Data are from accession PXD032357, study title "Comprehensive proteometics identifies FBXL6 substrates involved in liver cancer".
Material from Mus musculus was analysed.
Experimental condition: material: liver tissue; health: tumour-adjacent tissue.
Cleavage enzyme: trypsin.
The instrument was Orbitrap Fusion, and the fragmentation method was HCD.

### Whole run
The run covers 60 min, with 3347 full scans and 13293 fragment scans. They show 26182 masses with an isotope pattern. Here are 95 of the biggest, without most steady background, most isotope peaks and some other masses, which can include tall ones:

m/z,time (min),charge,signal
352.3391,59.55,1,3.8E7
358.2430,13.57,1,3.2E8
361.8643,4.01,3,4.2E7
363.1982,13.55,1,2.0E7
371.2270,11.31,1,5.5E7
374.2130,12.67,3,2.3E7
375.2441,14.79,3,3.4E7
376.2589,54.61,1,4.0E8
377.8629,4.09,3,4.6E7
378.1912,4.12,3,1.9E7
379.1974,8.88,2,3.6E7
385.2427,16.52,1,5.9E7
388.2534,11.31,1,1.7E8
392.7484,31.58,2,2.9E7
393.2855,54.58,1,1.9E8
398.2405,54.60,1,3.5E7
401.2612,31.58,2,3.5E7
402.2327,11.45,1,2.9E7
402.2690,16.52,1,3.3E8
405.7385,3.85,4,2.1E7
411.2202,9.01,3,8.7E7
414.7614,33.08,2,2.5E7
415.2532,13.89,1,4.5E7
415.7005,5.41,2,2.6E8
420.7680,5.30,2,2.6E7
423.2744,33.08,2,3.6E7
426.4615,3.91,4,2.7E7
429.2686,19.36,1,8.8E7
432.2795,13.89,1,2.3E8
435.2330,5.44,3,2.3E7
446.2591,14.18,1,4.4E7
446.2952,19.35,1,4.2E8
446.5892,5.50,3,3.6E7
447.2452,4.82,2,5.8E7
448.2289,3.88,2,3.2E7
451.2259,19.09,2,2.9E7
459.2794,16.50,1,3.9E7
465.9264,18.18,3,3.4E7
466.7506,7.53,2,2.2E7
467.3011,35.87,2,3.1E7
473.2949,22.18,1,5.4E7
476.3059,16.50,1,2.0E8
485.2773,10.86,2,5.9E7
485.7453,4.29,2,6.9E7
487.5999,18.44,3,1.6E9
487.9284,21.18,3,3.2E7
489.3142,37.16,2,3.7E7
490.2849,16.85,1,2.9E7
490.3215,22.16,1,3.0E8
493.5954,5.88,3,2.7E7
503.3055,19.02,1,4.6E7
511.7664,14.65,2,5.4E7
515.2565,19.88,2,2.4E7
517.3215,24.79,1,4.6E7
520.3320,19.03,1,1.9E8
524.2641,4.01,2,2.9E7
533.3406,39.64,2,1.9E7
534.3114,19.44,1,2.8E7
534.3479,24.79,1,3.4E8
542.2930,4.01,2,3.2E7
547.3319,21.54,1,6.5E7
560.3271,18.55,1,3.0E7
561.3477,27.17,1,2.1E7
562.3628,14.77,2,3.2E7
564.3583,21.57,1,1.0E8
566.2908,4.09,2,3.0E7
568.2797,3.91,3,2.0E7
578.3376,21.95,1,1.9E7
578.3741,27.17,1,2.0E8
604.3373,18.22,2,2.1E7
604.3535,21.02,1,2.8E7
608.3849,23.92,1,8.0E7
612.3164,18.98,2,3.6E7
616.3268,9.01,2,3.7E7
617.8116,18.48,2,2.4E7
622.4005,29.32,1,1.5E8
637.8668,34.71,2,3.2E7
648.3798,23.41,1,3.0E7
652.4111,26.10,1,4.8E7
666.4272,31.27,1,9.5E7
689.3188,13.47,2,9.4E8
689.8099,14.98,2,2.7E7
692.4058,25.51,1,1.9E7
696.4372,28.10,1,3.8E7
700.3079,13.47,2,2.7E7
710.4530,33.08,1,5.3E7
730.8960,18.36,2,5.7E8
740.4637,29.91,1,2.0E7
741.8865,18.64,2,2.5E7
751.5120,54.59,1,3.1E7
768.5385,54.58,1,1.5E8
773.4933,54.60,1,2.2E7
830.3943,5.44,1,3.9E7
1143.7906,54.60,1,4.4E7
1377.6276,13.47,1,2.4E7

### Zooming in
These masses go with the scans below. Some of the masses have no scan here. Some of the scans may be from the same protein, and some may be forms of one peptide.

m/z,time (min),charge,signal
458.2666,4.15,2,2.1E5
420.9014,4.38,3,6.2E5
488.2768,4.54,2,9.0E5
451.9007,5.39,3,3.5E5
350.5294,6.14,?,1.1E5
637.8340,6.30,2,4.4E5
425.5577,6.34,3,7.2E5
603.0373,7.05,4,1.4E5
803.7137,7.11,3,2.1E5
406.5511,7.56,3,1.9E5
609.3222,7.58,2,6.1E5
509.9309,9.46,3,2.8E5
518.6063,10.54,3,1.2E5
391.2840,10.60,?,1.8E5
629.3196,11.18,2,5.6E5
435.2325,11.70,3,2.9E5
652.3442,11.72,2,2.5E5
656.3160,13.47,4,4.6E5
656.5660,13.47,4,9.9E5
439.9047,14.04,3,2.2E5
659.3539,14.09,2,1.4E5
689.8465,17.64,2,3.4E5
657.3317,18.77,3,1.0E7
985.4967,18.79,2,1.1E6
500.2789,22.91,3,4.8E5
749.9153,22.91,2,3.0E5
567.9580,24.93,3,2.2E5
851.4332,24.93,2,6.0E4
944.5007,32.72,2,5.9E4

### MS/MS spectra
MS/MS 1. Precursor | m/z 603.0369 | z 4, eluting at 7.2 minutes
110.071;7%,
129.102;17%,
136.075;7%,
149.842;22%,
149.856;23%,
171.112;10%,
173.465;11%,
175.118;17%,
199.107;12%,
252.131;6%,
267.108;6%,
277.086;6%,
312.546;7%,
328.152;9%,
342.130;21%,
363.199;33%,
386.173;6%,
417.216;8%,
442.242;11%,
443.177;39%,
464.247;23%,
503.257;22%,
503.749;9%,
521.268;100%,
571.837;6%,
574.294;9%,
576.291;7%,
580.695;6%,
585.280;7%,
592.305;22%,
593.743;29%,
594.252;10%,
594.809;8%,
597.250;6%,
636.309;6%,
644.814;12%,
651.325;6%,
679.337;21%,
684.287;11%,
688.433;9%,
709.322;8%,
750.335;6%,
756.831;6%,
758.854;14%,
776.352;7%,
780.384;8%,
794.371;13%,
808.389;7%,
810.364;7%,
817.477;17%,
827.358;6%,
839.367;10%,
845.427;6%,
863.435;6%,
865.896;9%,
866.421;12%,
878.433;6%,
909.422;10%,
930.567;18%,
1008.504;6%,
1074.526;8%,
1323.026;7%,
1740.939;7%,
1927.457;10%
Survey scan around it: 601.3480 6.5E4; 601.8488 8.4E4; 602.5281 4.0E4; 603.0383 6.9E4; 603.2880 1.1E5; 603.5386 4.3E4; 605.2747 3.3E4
Peak assignments: y1+ 175.118, y3+ 363.199, y4+ 464.247, y5+ 521.268, y6+ 592.305, y7+ 679.337, y8+ 794.371, y15++ 863.435, b2+ 199.107, b3+ 328.152, b4+ 443.177, b6+ 597.250, b7+ 684.287, b12++ 709.322, b13++ 758.854, b14++ 808.389, b15++ 865.896, b16++ 909.422, y5-H2O+ 503.257, y5-H2O++ 252.131, y6-H2O+ 574.294, y8-H2O+ 776.352, b13-NH3++ 750.335, a2+ 171.112, internal HE 267.108, internal PED 342.130, H immonium 110.071
Interpretation: TPEDPGSPK(gg)QHEVVDSAGTSTR (prob. 98%)

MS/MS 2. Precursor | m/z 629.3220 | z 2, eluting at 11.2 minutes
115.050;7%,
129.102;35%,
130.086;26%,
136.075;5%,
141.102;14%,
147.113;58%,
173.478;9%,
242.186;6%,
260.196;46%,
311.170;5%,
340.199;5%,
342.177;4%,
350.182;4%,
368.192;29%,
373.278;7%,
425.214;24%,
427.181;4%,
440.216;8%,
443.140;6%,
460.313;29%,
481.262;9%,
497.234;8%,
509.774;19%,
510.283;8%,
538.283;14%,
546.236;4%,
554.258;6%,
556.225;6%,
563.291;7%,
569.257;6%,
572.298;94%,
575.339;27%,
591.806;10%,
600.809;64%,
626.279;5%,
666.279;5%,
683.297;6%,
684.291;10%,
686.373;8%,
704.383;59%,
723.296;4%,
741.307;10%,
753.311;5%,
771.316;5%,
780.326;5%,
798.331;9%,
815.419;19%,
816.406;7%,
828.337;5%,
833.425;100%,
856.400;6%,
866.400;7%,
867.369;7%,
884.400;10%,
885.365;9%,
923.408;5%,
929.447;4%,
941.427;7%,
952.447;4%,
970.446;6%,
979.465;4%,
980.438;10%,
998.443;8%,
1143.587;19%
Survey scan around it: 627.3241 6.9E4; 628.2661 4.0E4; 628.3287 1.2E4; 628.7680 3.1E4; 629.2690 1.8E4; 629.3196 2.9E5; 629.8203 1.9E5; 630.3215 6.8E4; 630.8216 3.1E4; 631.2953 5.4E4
Peak assignments: y1+ 147.113, y2+ 260.196, y3+ 373.278, y4+ 460.313, y5+ 575.339, y6+ 704.383, y7+ 833.425, y8++ 538.283, b3+ 425.214, b4+ 554.258, b5+ 683.297, b6+ 798.331, b7+ 885.365, b8+ 998.443, y1-H2O+ 129.102, y1-NH3+ 130.086, y2-H2O+ 242.186, y6-H2O+ 686.373, y7-H2O+ 815.419, b8-H2O+ 980.438, a8+ 970.446
Interpretation: (pyro)-QAK(gg)EEDSIIK (prob. 99%)

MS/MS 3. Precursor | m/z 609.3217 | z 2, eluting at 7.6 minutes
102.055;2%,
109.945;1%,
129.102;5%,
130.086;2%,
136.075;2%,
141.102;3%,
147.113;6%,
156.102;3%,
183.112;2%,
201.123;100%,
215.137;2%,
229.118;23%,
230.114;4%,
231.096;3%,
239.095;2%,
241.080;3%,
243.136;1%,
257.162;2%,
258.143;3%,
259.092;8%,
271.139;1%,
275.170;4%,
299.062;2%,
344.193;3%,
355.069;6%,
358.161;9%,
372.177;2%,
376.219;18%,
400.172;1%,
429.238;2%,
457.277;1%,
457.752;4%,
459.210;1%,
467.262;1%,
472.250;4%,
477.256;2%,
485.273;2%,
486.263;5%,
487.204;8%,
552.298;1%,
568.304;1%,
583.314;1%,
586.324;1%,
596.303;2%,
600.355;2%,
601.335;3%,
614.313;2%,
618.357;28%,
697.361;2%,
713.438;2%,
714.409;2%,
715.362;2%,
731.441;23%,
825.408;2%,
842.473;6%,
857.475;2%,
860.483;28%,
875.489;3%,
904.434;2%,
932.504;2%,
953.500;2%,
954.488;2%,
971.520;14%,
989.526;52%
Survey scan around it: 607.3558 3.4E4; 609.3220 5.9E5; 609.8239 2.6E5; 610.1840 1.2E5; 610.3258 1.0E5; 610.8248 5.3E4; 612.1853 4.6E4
Peak assignments: y1+ 147.113, y2+ 275.170, y3+ 376.219, y4+ 618.357, y5+ 731.441, y6+ 860.483, y7+ 989.526, b2+ 229.118, b3+ 358.161, b4+ 487.204, y1-H2O+ 129.102, y1-NH3+ 130.086, y2-H2O+ 257.162, y2-NH3+ 258.143, y4-NH3+ 601.335, y5-NH3+ 714.409, y6-H2O+ 842.473, y7-H2O+ 971.520, y7-H2O++ 486.263, a2+ 201.123, a4+ 459.210, internal IE-CO 215.137, internal TQ 230.114, internal EE-CO 231.096, internal EE-H2O 241.080, internal IE 243.136, internal EE 259.092, internal K(gg)T 344.193, internal IEE 372.177, internal IK(gg)T 457.277, internal EIK(gg)-H2O 467.262, internal K(gg)TQ 472.250, internal EIK(gg) 485.273, internal EEIK(gg) 614.313, E immonium 102.055
Interpretation: DIEEIK(gg)TQK (prob. 99%)

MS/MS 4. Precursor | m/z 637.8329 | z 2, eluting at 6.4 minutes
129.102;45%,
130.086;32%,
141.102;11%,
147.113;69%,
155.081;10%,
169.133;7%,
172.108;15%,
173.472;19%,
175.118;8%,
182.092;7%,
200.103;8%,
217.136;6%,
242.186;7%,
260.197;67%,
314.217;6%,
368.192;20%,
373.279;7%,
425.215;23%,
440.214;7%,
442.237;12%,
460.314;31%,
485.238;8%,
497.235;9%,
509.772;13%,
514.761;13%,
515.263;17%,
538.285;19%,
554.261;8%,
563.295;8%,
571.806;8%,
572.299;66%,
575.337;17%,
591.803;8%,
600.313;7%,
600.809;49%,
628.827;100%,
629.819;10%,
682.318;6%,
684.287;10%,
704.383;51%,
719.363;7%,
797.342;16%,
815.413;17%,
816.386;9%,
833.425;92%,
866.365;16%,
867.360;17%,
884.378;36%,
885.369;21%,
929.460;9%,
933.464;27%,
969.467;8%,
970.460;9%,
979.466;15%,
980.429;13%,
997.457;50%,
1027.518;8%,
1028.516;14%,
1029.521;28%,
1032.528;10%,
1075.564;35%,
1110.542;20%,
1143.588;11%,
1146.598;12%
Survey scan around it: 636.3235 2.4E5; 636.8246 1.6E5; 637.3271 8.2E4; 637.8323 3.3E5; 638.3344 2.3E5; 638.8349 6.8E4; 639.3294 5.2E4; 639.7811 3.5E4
Relative to scan 2, this peptide measures about 17.02 Da heavier. Recurring here: that scan's y1+, y2+, y3+, y4+, y5+, y6+, y7+ and y8++. Moved by the same mass: that scan's b3+ to 442.237.
Peak assignments: y1+ 147.113, y2+ 260.197, y3+ 373.279, y4+ 460.314, y5+ 575.337, y6+ 704.383, y7+ 833.425, y8+ 1075.564, y8++ 538.285, y9+ 1146.598, b2+ 200.103, b3+ 442.237, y1-H2O+ 129.102, y1-NH3+ 130.086, y2-H2O+ 242.186, y7-H2O+ 815.413, b2-H2O+ 182.092, b3-NH3+ 425.215, b4-NH3+ 554.261, b5-H2O+ 682.318, b6-H2O+ 797.342, b7-H2O+ 884.378, b8-H2O+ 997.457, b9-H2O+ 1110.542, a2+ 172.108, precursor-H2O++ 628.827
Interpretation: QAK(gg)EEDSIIK (prob. 99%)

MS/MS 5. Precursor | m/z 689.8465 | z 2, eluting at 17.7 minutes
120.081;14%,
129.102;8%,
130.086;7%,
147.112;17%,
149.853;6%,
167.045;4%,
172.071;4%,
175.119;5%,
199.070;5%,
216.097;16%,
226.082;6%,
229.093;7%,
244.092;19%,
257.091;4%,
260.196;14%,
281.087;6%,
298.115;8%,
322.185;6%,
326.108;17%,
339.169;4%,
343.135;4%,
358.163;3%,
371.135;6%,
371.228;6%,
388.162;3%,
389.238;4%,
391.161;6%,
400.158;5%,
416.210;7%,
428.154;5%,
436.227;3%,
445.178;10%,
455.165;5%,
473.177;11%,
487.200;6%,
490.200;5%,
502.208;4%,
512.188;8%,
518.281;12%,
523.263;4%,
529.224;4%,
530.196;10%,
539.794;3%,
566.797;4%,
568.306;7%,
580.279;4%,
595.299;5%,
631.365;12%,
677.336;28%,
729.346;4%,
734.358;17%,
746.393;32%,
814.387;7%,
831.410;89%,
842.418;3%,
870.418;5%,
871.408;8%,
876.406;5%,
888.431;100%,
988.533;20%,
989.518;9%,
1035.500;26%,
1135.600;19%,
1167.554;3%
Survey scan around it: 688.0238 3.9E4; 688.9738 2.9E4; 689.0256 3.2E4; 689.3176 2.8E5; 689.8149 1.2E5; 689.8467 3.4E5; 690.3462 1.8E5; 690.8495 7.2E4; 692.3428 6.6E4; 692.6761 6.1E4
Peak assignments: y1+ 147.112, y2+ 260.196, y3+ 389.238, y4+ 518.281, y5+ 631.365, y6+ 746.393, y7+ 988.533, y8+ 1135.600, y8++ 568.306, b2+ 244.092, b3+ 391.161, y1-H2O+ 129.102, y1-NH3+ 130.086, y3-H2O+ 371.228, b2-H2O+ 226.082, a2+ 216.097, internal DIE 358.163, internal DIEE 487.200, F immonium 120.081
Interpretation: NEFK(gg)DIEEIK (prob. 99%)
Another precursor seems to contribute: GGGGNFGPGPGSNFR, 2+, precursor 689.32. Ions: b3+ 172.071, y1+ 175.119, b4+ 229.093, y2+ 322.185, b5+ 343.135, y3+ 436.227, b6+ 490.200, y4+ 523.263, y5+ 580.279, y6+ 677.336, y7+ 734.358, y8+ 831.410, y9+ 888.431, y10+ 1035.500

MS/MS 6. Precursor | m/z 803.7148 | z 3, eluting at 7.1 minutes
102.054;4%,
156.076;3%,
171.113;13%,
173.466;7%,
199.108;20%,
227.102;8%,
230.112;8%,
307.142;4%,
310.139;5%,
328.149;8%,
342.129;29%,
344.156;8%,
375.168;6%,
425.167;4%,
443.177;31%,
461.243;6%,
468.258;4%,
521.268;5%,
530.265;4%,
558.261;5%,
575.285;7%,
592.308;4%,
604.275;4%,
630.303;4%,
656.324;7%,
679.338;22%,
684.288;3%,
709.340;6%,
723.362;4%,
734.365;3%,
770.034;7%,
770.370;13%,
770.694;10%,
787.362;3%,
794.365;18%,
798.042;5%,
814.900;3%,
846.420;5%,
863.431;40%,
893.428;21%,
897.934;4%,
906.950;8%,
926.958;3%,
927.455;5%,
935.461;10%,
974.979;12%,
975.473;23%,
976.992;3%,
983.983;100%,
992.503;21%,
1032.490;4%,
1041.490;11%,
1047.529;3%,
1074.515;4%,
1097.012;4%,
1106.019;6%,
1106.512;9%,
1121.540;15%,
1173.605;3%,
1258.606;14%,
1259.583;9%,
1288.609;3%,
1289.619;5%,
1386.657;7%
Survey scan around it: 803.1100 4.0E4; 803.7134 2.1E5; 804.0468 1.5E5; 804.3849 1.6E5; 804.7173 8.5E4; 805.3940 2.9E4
Same neutral mass as scan 1, at another charge and at about the same time. Shared peaks include that scan's b3+, b4+, b7+, y5+, y6+, y7+, y8+ and y15++.
Peak assignments: y5+ 521.268, y6+ 592.308, y7+ 679.338, y8+ 794.365, y9+ 893.428, y10+ 992.503, y11+ 1121.540, y12+ 1258.606, y13+ 1386.657, y14++ 814.900, y15++ 863.431, y16++ 906.950, y17++ 935.461, y18++ 983.983, y19++ 1041.490, y20++ 1106.019, y21+++ 770.034, b2+ 199.108, b3+ 328.149, b4+ 443.177, b7+ 684.288, b11+ 1288.609, y6-NH3+ 575.285, y10-NH3+ 975.473, y16-H2O++ 897.934, y17-NH3++ 926.958, y18-H2O++ 974.979, y19-H2O++ 1032.490, y20-H2O++ 1097.012, b3-H2O+ 310.139, b4-H2O+ 425.167, a2+ 171.113, precursor-NH3+++ 798.042, internal PE 227.102, internal AGT 230.112, internal PED 342.129, internal PK(gg)Q 468.258, E immonium 102.054, y21+++ isotope 770.370, y17-NH3++ isotope 927.455, y20++ isotope 1106.512, b11+ isotope 1289.619
Interpretation: TPEDPGSPK(gg)QHEVVDSAGTSTR (prob. 99%)

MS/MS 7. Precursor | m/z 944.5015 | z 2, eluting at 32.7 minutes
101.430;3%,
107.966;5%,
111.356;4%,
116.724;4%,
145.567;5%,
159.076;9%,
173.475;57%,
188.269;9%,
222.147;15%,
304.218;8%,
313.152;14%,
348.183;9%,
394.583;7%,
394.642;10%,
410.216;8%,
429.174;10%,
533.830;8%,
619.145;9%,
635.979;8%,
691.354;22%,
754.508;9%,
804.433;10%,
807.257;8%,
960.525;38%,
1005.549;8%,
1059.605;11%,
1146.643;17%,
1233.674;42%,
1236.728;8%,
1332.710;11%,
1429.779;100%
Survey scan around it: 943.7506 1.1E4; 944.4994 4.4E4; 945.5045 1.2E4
Peak assignments: y7+ 691.354, y8+ 804.433, y10+ 960.525, y11+ 1059.605, y12+ 1146.643, y13+ 1233.674, y14+ 1332.710, y15+ 1429.779, b4-H2O+ 313.152, internal AS 159.076
Interpretation: TASAQPVSSVGVLGLGTMGR (prob. 90%)

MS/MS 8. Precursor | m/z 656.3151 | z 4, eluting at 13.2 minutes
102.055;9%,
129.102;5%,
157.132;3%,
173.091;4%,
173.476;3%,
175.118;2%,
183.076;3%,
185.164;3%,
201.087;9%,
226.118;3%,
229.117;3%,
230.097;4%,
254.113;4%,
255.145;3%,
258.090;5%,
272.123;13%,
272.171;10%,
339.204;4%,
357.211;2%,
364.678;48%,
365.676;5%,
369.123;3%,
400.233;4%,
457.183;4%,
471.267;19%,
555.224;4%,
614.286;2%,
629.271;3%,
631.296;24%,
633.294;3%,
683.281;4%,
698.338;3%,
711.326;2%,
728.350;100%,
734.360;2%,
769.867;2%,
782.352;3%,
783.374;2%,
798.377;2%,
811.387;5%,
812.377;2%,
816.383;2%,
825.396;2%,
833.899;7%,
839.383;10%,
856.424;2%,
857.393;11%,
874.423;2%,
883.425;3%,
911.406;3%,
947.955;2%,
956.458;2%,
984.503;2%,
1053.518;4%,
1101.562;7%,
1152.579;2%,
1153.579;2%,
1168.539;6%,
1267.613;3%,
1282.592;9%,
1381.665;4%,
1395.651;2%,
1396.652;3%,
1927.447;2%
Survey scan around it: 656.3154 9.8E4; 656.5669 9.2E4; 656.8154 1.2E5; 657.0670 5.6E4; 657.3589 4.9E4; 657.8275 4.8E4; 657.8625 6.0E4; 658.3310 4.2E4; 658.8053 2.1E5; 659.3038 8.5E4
Peak assignments: y1+ 175.118, y2+ 272.171, y3+ 400.233, y4+ 471.267, y5+ 631.296, y6+ 728.350, y6++ 364.678, y7+ 857.393, y8+ 956.458, b2+ 201.087, b3+ 272.123, b6+ 614.286, b7+ 856.424, b8+ 984.503, b14++ 769.867, b15++ 798.377, b16++ 833.899, b17++ 883.425, b18++ 947.955, y2-NH3+ 255.145, y6-NH3+ 711.326, b2-H2O+ 183.076, b3-H2O+ 254.113, b7-NH3+ 839.383, b16-NH3++ 825.396, b17-H2O++ 874.423, a1+ 102.055, a2+ 173.091, internal QP 226.118, internal VE 229.117, internal PC(cam)-CO 230.097, internal PC(cam) 258.090, internal PC(cam)AQ 457.183, internal PGPGMN(deam) 555.224
Interpretation: EAALNDK(gg)KPGPGMN(deam)GAVEPC(cam)AQPR (prob. 85%)

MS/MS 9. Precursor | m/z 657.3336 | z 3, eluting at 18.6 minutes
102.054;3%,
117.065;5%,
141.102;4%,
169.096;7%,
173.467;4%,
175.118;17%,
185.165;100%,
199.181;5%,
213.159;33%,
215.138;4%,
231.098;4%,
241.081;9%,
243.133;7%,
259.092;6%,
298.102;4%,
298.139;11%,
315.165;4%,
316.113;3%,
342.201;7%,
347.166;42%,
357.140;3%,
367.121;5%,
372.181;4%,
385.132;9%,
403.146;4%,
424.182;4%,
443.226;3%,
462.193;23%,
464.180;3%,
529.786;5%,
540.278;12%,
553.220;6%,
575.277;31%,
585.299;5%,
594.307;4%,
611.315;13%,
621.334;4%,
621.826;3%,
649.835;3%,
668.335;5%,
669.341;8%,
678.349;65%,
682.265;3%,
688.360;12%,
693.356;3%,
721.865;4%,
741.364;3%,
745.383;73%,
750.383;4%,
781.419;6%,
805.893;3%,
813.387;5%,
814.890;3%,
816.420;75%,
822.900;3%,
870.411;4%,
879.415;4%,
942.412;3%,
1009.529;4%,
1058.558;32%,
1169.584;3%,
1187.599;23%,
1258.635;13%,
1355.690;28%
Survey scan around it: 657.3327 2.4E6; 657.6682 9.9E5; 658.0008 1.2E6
Peak assignments: y1+ 175.118, y3+ 347.166, y4+ 462.193, y5+ 575.277, y6+ 688.360, y7+ 745.383, y8+ 816.420, y9+ 1058.558, y9++ 529.786, y10+ 1187.599, y10++ 594.307, y11+ 1258.635, y12+ 1355.690, y12++ 678.349, y13++ 721.865, y15++ 814.890, y16++ 879.415, b2+ 213.159, b3+ 342.201, y10-H2O+ 1169.584, y10-H2O++ 585.299, y12-H2O++ 669.341, y14-H2O++ 741.364, y15-H2O++ 805.893, y16-H2O++ 870.411, a2+ 185.165, internal PA-CO 141.102, internal PA 169.096, internal IE-CO 215.138, internal EE-CO 231.098, internal EE-H2O 241.081, internal IE 243.133, internal EE 259.092, internal EEG-H2O 298.102, internal PAE 298.139, internal EEG 316.113, internal EEGS 403.146, internal AEK(gg) 443.226, internal PAEK(gg) 540.278, internal PAEK(gg)A 611.315, internal PAEK(gg)AG 668.335, E immonium 102.054
Interpretation: VIEEGSPAEK(gg)AGLLDGDR (prob. 99%)

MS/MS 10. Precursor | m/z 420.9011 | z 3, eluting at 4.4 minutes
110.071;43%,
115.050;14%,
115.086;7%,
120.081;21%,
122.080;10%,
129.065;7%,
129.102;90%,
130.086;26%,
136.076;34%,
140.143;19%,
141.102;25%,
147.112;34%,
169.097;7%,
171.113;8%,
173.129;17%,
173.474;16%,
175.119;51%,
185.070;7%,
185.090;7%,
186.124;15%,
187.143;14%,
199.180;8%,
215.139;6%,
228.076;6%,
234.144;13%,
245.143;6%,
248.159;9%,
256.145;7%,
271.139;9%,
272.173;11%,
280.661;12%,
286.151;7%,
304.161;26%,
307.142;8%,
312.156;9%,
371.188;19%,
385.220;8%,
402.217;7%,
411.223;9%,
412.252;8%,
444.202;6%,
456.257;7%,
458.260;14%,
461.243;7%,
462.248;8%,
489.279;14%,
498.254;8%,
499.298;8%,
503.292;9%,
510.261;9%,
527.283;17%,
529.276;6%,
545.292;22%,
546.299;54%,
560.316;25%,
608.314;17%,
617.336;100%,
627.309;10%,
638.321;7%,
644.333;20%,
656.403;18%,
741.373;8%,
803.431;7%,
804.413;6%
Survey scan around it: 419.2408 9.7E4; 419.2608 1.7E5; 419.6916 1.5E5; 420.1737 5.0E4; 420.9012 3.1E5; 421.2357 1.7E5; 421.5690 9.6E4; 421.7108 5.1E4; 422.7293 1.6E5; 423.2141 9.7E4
Peak assignments: y1+ 175.119, y2+ 304.161, y3+ 546.299, y4+ 617.336, y6+ 803.431, y6++ 402.217, b4+ 458.260, b5+ 545.292, y2-H2O+ 286.151, y3-NH3+ 529.276, b5-H2O+ 527.283
Interpretation: KTLDSVAK(gg)ER (prob. 99%)

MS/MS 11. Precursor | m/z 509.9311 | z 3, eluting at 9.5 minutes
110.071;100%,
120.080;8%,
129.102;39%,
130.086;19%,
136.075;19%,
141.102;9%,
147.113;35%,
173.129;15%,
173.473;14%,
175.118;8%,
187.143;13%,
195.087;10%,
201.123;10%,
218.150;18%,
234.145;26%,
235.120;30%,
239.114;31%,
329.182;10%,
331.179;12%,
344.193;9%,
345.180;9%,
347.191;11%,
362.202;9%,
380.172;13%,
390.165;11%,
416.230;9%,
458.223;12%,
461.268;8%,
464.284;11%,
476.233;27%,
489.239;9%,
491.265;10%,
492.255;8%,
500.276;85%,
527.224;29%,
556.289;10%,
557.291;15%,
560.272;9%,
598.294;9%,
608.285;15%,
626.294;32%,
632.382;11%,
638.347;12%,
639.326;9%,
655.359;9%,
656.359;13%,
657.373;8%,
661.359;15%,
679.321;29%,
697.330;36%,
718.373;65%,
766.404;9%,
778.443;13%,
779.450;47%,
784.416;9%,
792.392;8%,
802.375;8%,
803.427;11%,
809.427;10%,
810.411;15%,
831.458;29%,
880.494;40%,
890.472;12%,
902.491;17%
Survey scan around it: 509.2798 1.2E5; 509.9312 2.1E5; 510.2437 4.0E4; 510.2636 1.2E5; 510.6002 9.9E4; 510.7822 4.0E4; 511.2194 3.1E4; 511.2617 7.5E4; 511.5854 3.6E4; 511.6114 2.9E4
Peak assignments: y1+ 147.113, y2+ 218.150, y3+ 347.191, y4+ 476.233, y5+ 718.373, y6+ 831.458, y6++ 416.230, y7+ 902.491, b2+ 235.120, b4+ 527.224, b5+ 626.294, b6+ 697.330, b7+ 810.411, y1-H2O+ 129.102, y1-NH3+ 130.086, y2-NH3+ 201.123, y3-H2O+ 329.182, y4-H2O+ 458.223, y9-NH3++ 557.291, b3-H2O+ 380.172, b5-H2O+ 608.285, b6-H2O+ 679.321, b7-H2O+ 792.392, a5+ 598.294, internal PYE 390.165, internal PYEVA 560.272, H immonium 110.071, Y immonium 136.075
Interpretation: HPYEVAIK(gg)EEAK (prob. 99%)
Another precursor seems to contribute: HTFGLVQSK, 2+, precursor 508.78. Ions: y2+ 234.145, b2+ 239.114, y3+ 362.202, y4+ 461.268, b5+ 556.289, b6+ 655.359, y7+ 778.443

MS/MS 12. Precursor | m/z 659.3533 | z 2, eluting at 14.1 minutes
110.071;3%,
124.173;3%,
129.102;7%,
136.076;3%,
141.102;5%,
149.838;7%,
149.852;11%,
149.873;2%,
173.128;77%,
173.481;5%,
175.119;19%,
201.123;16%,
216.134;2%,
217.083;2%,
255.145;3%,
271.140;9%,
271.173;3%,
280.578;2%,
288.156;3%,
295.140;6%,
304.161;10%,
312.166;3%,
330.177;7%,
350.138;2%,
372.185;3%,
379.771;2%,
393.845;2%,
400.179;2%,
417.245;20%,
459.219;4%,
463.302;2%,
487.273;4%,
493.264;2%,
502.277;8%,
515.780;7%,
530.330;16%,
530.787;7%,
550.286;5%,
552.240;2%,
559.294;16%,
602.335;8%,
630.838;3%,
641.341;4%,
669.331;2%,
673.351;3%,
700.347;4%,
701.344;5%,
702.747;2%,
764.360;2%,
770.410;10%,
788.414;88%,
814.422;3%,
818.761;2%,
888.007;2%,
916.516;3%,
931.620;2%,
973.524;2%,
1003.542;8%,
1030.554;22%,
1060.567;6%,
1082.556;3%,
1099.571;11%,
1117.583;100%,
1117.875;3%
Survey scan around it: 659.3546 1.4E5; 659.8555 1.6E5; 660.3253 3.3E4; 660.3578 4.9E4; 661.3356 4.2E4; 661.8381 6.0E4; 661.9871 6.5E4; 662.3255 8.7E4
Peak assignments: y1+ 175.119, y2+ 304.161, y3+ 417.245, y4+ 530.330, y6+ 788.414, y7+ 1030.554, y7++ 515.780, y8+ 1117.583, y8++ 559.294, b2+ 201.123, b3+ 288.156, y6-H2O+ 770.410, y8-H2O+ 1099.571, y8-H2O++ 550.286, a2+ 173.128, internal SK(gg)-H2O 312.166, internal SK(gg) 330.177, internal K(gg)E 372.185, internal SK(gg)E 459.219
Interpretation: SISK(gg)EEILER (prob. 99%)

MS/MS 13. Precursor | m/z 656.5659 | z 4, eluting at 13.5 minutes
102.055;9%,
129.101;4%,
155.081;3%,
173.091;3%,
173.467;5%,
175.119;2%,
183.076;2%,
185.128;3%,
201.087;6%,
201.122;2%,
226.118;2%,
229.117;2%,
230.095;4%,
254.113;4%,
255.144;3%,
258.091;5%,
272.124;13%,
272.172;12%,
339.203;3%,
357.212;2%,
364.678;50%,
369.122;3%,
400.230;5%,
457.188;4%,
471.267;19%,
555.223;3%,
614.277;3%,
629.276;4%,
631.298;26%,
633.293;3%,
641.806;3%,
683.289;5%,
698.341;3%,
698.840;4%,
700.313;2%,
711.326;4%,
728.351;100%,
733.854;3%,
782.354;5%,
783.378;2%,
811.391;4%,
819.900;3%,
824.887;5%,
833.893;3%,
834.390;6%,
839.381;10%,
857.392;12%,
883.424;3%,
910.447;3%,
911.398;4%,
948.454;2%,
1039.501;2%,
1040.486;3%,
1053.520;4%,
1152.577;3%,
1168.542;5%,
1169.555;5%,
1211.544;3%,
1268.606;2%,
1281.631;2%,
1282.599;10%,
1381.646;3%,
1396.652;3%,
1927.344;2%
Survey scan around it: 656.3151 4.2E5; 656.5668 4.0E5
Peak assignments: y1+ 175.119, y2+ 272.172, y3+ 400.230, y4+ 471.267, y5+ 631.298, y6+ 728.351, y6++ 364.678, y7+ 857.392, b2+ 201.087, b3+ 272.124, b6+ 614.277, b16++ 833.893, b17++ 883.424, y2-NH3+ 255.144, y6-NH3+ 711.326, b2-H2O+ 183.076, b3-H2O+ 254.113, b7-NH3+ 839.381, b16-H2O++ 824.887, a1+ 102.055, a2+ 173.091, internal PG 155.081, internal AL 185.128, internal VE-CO 201.122, internal QP 226.118, internal VE 229.117, internal PC(cam)-CO 230.095, internal PC(cam) 258.091, internal PC(cam)AQ 457.188, internal PGPGMN(deam) 555.223, b16++ isotope 834.390
Interpretation: EAALNDK(gg)KPGPGMN(deam)GAVEPC(cam)AQPR as its M+1 isotope (prob. 80%) / EAALN(deam)DK(gg)KPGPGMNGAVEPC(cam)AQPR as its M+1 isotope (prob. 10%)

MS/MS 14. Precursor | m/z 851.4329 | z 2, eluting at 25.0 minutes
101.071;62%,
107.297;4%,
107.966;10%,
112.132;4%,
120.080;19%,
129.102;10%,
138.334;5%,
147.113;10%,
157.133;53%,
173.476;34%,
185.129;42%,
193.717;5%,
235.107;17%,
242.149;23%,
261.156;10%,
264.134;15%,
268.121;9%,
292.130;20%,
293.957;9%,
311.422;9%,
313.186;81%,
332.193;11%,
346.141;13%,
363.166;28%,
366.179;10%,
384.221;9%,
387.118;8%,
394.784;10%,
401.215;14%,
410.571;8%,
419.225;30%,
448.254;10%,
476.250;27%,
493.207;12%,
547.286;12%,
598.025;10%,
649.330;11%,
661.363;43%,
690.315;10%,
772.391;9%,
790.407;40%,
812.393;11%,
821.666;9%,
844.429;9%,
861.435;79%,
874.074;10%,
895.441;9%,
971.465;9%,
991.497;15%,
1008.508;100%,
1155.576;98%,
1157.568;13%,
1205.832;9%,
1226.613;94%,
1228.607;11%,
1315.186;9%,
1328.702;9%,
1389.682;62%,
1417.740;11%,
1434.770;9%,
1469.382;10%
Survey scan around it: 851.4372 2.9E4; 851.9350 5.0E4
Peak assignments: y1+ 147.113, y2+ 261.156, y3+ 332.193, y4+ 419.225, y5+ 661.363, y6+ 790.407, y7+ 861.435, y8+ 1008.508, y9+ 1155.576, y10+ 1226.613, y11+ 1389.682, b2+ 185.129, b3+ 313.186, b4+ 476.250, b5+ 547.286, y1-H2O+ 129.102, y4-H2O+ 401.215, y6-H2O+ 772.391, y8-NH3+ 991.497, b8-NH3+ 895.441, a2+ 157.133, a4+ 448.254, internal YA 235.107, internal LQ 242.149, internal QY-CO 264.134, internal QY 292.130, internal QYA 363.166, internal AFF 366.179, Q immonium 101.071, F immonium 120.080
Interpretation: ALQYAFFAEK(gg)SANK (prob. 99%)

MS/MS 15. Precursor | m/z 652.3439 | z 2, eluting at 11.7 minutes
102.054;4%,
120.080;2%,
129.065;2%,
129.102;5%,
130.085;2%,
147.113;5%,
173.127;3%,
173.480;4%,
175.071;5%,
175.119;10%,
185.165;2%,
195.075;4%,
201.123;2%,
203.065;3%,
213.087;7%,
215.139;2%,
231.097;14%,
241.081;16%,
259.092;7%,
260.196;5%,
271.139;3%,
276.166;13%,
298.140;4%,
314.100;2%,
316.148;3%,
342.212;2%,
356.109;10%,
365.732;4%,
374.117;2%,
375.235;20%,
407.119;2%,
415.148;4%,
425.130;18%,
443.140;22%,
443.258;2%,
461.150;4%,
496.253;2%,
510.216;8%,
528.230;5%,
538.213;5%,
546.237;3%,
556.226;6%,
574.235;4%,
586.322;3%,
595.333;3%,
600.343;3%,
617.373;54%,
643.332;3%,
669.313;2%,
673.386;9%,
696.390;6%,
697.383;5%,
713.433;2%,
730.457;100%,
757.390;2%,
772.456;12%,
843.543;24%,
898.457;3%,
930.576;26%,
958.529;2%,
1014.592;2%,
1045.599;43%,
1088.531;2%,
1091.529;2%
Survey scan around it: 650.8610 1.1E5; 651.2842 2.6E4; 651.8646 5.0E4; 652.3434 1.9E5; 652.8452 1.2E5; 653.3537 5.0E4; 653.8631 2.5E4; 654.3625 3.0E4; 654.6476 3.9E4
Peak assignments: y1+ 175.119, y2+ 276.166, y3+ 375.235, y4+ 617.373, y5+ 730.457, y5++ 365.732, y6+ 843.543, y7+ 930.576, y8+ 1045.599, b2+ 259.092, b3+ 374.117, b4+ 461.150, b5+ 574.235, y4-NH3+ 600.343, y5-NH3+ 713.433, b2-H2O+ 241.081, b3-H2O+ 356.109, b4-H2O+ 443.140, b5-H2O+ 556.226, b6-H2O+ 669.313, a1+ 102.054, a2+ 231.097, a5+ 546.237, internal SI-CO 173.127, internal DS-CO 175.071, internal SI 201.123, internal DS 203.065, internal DSI-H2O 298.140, internal DSI 316.148, internal K(gg)V 342.212, internal K(gg)VT 443.258
Interpretation: EEDSIIK(gg)VTR (prob. 99%)

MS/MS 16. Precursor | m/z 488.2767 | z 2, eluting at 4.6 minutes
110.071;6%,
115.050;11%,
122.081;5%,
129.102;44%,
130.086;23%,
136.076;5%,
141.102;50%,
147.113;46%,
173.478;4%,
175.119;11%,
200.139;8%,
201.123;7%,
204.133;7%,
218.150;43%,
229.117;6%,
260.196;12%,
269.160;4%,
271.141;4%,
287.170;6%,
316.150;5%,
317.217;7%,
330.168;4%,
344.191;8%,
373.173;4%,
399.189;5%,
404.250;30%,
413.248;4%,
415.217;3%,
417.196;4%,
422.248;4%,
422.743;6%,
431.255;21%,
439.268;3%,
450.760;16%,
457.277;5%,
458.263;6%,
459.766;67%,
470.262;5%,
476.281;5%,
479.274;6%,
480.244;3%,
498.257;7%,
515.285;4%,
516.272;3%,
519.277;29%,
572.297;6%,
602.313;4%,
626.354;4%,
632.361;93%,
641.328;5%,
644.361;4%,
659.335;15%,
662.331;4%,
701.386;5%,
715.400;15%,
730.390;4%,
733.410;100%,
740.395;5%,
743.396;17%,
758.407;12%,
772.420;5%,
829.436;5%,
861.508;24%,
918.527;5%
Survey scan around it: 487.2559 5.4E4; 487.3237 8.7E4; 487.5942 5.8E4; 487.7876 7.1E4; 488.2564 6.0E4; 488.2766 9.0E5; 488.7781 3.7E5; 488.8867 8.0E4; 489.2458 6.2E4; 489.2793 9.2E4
Peak assignments: y1+ 147.113, y2+ 218.150, y3+ 317.217, y4+ 404.250, y5+ 519.277, y6+ 632.361, y7+ 733.410, b2+ 344.191, b3+ 457.277, b4+ 572.297, b5+ 659.335, b5++ 330.168, b6+ 758.407, b7+ 829.436, b7++ 415.217, y1-H2O+ 129.102, y1-NH3+ 130.086, y2-H2O+ 200.139, y2-NH3+ 201.123, y7-H2O+ 715.400, b3-H2O+ 439.268, b5-H2O+ 641.328, b6-H2O+ 740.395, precursor-H2O++ 479.274, internal LD 229.117, internal LDS 316.150, internal DSVA 373.173, internal TLDS 417.196
Interpretation: K(gg)TLDSVAK (prob. 99%)

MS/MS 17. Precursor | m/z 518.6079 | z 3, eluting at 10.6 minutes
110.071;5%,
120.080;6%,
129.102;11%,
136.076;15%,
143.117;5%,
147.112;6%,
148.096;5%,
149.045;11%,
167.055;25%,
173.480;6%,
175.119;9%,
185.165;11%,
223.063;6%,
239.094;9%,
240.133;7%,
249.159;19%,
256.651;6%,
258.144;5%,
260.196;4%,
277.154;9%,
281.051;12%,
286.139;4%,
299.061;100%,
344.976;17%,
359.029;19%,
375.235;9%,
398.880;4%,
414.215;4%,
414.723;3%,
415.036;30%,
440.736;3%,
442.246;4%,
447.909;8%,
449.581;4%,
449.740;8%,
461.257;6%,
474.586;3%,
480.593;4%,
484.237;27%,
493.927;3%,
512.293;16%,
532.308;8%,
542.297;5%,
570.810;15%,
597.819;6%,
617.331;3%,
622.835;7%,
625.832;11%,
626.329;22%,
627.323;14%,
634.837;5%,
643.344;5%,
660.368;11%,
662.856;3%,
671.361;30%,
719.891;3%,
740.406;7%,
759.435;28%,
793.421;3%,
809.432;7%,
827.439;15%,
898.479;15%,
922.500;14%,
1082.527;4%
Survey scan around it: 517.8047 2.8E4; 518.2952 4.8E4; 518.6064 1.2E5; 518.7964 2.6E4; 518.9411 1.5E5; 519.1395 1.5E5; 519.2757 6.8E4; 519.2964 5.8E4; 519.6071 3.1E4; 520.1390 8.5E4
Peak assignments: y1+ 175.119, y3+ 375.235, y4+ 512.293, y4++ 256.651, y5+ 627.323, y6+ 740.406, y7+ 827.439, y8+ 898.479, y8++ 449.740, y9++ 570.810, y10++ 634.837, y11+++ 461.257, y12++ 719.891, b3+ 286.139, y7-H2O+ 809.432, y8-H2O++ 440.736, y10-H2O++ 625.832, y10-NH3++ 626.329, a3+ 258.144, H immonium 110.071
Interpretation: N(deam)GLQK(gg)ASLDHTVR (prob. 90%)

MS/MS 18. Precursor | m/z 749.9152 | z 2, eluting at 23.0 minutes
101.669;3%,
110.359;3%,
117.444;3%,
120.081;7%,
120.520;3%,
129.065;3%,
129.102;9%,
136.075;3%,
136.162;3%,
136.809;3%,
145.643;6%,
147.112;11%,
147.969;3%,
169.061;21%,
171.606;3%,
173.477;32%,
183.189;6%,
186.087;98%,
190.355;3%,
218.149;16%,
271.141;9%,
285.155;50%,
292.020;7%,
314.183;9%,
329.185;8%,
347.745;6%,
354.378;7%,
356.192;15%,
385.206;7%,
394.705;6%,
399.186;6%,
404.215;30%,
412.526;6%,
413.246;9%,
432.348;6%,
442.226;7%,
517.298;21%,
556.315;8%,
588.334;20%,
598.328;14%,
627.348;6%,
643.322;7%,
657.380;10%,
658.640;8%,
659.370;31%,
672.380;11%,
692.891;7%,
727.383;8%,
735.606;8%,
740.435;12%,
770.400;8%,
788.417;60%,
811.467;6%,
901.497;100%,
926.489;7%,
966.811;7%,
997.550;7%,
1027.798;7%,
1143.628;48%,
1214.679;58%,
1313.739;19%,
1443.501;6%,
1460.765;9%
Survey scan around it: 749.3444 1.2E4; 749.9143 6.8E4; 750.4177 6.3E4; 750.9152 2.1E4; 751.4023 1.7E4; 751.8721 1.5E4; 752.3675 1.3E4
Peak assignments: y1+ 147.112, y2+ 218.149, y4+ 404.215, y5+ 517.298, y6+ 588.334, y7+ 659.370, y8+ 788.417, y8++ 394.705, y9+ 901.497, y10+ 1143.628, y11+ 1214.679, y12+ 1313.739, y12++ 657.380, b2+ 186.087, b3+ 285.155, b4+ 356.192, b5+ 598.328, y1-H2O+ 129.102, y3-H2O+ 329.185, y8-H2O+ 770.400, b2-NH3+ 169.061, internal AK(gg) 314.183, internal LEAA 385.206
Interpretation: GQVAK(gg)LEAALGEAK (prob. 99%)

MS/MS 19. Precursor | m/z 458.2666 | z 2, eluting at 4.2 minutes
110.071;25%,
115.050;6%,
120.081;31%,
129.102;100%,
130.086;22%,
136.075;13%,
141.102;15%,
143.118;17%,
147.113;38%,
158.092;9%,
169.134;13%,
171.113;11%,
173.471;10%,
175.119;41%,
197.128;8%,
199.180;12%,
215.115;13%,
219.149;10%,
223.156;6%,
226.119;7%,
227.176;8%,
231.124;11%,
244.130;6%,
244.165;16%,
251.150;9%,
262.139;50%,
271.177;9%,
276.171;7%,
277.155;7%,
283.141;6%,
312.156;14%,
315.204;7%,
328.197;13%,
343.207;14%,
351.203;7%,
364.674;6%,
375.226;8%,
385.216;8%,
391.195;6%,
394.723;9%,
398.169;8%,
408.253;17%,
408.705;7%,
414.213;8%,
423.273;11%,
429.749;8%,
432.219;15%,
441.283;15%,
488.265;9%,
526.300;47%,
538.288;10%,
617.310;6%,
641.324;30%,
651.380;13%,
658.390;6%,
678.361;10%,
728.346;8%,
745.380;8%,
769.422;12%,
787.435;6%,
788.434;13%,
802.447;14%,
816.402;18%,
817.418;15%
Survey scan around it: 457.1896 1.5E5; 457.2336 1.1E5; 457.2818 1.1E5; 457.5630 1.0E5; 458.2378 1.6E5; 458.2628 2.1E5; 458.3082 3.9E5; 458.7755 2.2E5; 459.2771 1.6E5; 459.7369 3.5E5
Peak assignments: y1+ 147.113, y2+ 262.139, y3+ 375.226, y6+ 802.447, b6+ 769.422, b6++ 385.216, y1-H2O+ 129.102, y1-NH3+ 130.086, y2-H2O+ 244.130
Interpretation: INK(gg)ALDK (prob. 90%)

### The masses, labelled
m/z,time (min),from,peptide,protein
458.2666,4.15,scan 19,INK(gg)ALDK,Myh9
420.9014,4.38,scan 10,KTLDSVAK(gg)ER,Lmna
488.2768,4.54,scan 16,K(gg)TLDSVAK,Lmna
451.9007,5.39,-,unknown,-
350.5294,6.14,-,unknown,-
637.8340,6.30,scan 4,QAK(gg)EEDSIIK,Slc22a30
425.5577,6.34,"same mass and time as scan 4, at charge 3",QAK(gg)EEDSIIK,Slc22a30
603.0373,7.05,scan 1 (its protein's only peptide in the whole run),TPEDPGSPK(gg)QHEVVDSAGTSTR,Slc23a1 (rests on one peptide)
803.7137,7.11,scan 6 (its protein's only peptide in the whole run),TPEDPGSPK(gg)QHEVVDSAGTSTR,Slc23a1 (rests on one peptide)
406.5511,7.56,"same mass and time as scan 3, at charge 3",DIEEIK(gg)TQK,Gjb2
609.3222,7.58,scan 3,DIEEIK(gg)TQK,Gjb2
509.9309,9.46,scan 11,HPYEVAIK(gg)EEAK,Ehhadh
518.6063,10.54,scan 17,N(deam)GLQK(gg)ASLDHTVR,Ehhadh
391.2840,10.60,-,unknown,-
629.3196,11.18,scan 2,(pyro)-QAK(gg)EEDSIIK,Slc22a30
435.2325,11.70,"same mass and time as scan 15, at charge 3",EEDSIIK(gg)VTR,Slc22a30
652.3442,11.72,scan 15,EEDSIIK(gg)VTR,Slc22a30
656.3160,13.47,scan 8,EAALNDK(gg)KPGPGMN(deam)GAVEPC(cam)AQPR,Pdzk1
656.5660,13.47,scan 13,EAALNDK(gg)KPGPGMN(deam)GAVEPC(cam)AQPR as its M+1 isotope (uncertain),Pdzk1
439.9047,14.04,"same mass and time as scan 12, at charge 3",SISK(gg)EEILER,Ehhadh
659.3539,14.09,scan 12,SISK(gg)EEILER,Ehhadh
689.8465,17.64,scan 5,NEFK(gg)DIEEIK,Gjb2
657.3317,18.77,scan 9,VIEEGSPAEK(gg)AGLLDGDR,Pdzk1
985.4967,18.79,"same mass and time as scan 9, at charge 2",VIEEGSPAEK(gg)AGLLDGDR,Pdzk1
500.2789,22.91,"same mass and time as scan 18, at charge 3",GQVAK(gg)LEAALGEAK,Lmna
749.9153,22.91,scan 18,GQVAK(gg)LEAALGEAK,Lmna
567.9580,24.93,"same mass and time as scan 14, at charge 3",ALQYAFFAEK(gg)SANK,Ehhadh
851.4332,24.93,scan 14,ALQYAFFAEK(gg)SANK,Ehhadh
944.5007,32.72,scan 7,TASAQPVSSVGVLGLGTMGR,Ehhadh

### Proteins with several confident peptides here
- Scans 2, 4 and 15: 2 peptides of Solute carrier family 22, member 30 (Slc22a30, Q96LX3). These scans cover residues 539-551 of its 552 residues.
- Scans 3 and 5: 2 peptides of Gap junction beta-2 protein (Gjb2, Q00977). These scans cover residues 113-125 of its 226 residues.
- Scans 7, 11, 12, 14 and 17: 5 peptides of Peroxisomal bifunctional enzyme (Ehhadh, Q9DBM2). These scans cover residues 34-46, 241-252, 265-278, 289-308 and 608-617 of its 718 residues.
- Scans 8, 9 and 13: 2 peptides of Na(+)/H(+) exchange regulatory cofactor NHE-RF3 (Pdzk1, Q9JIL4). These scans cover residues 37-54 and 111-134 of its 519 residues.
- Scans 10, 16 and 18: 3 peptides of Prelamin-A/C (Lmna, P48678). These scans cover residues 90-99 and 167-180 of its 665 residues.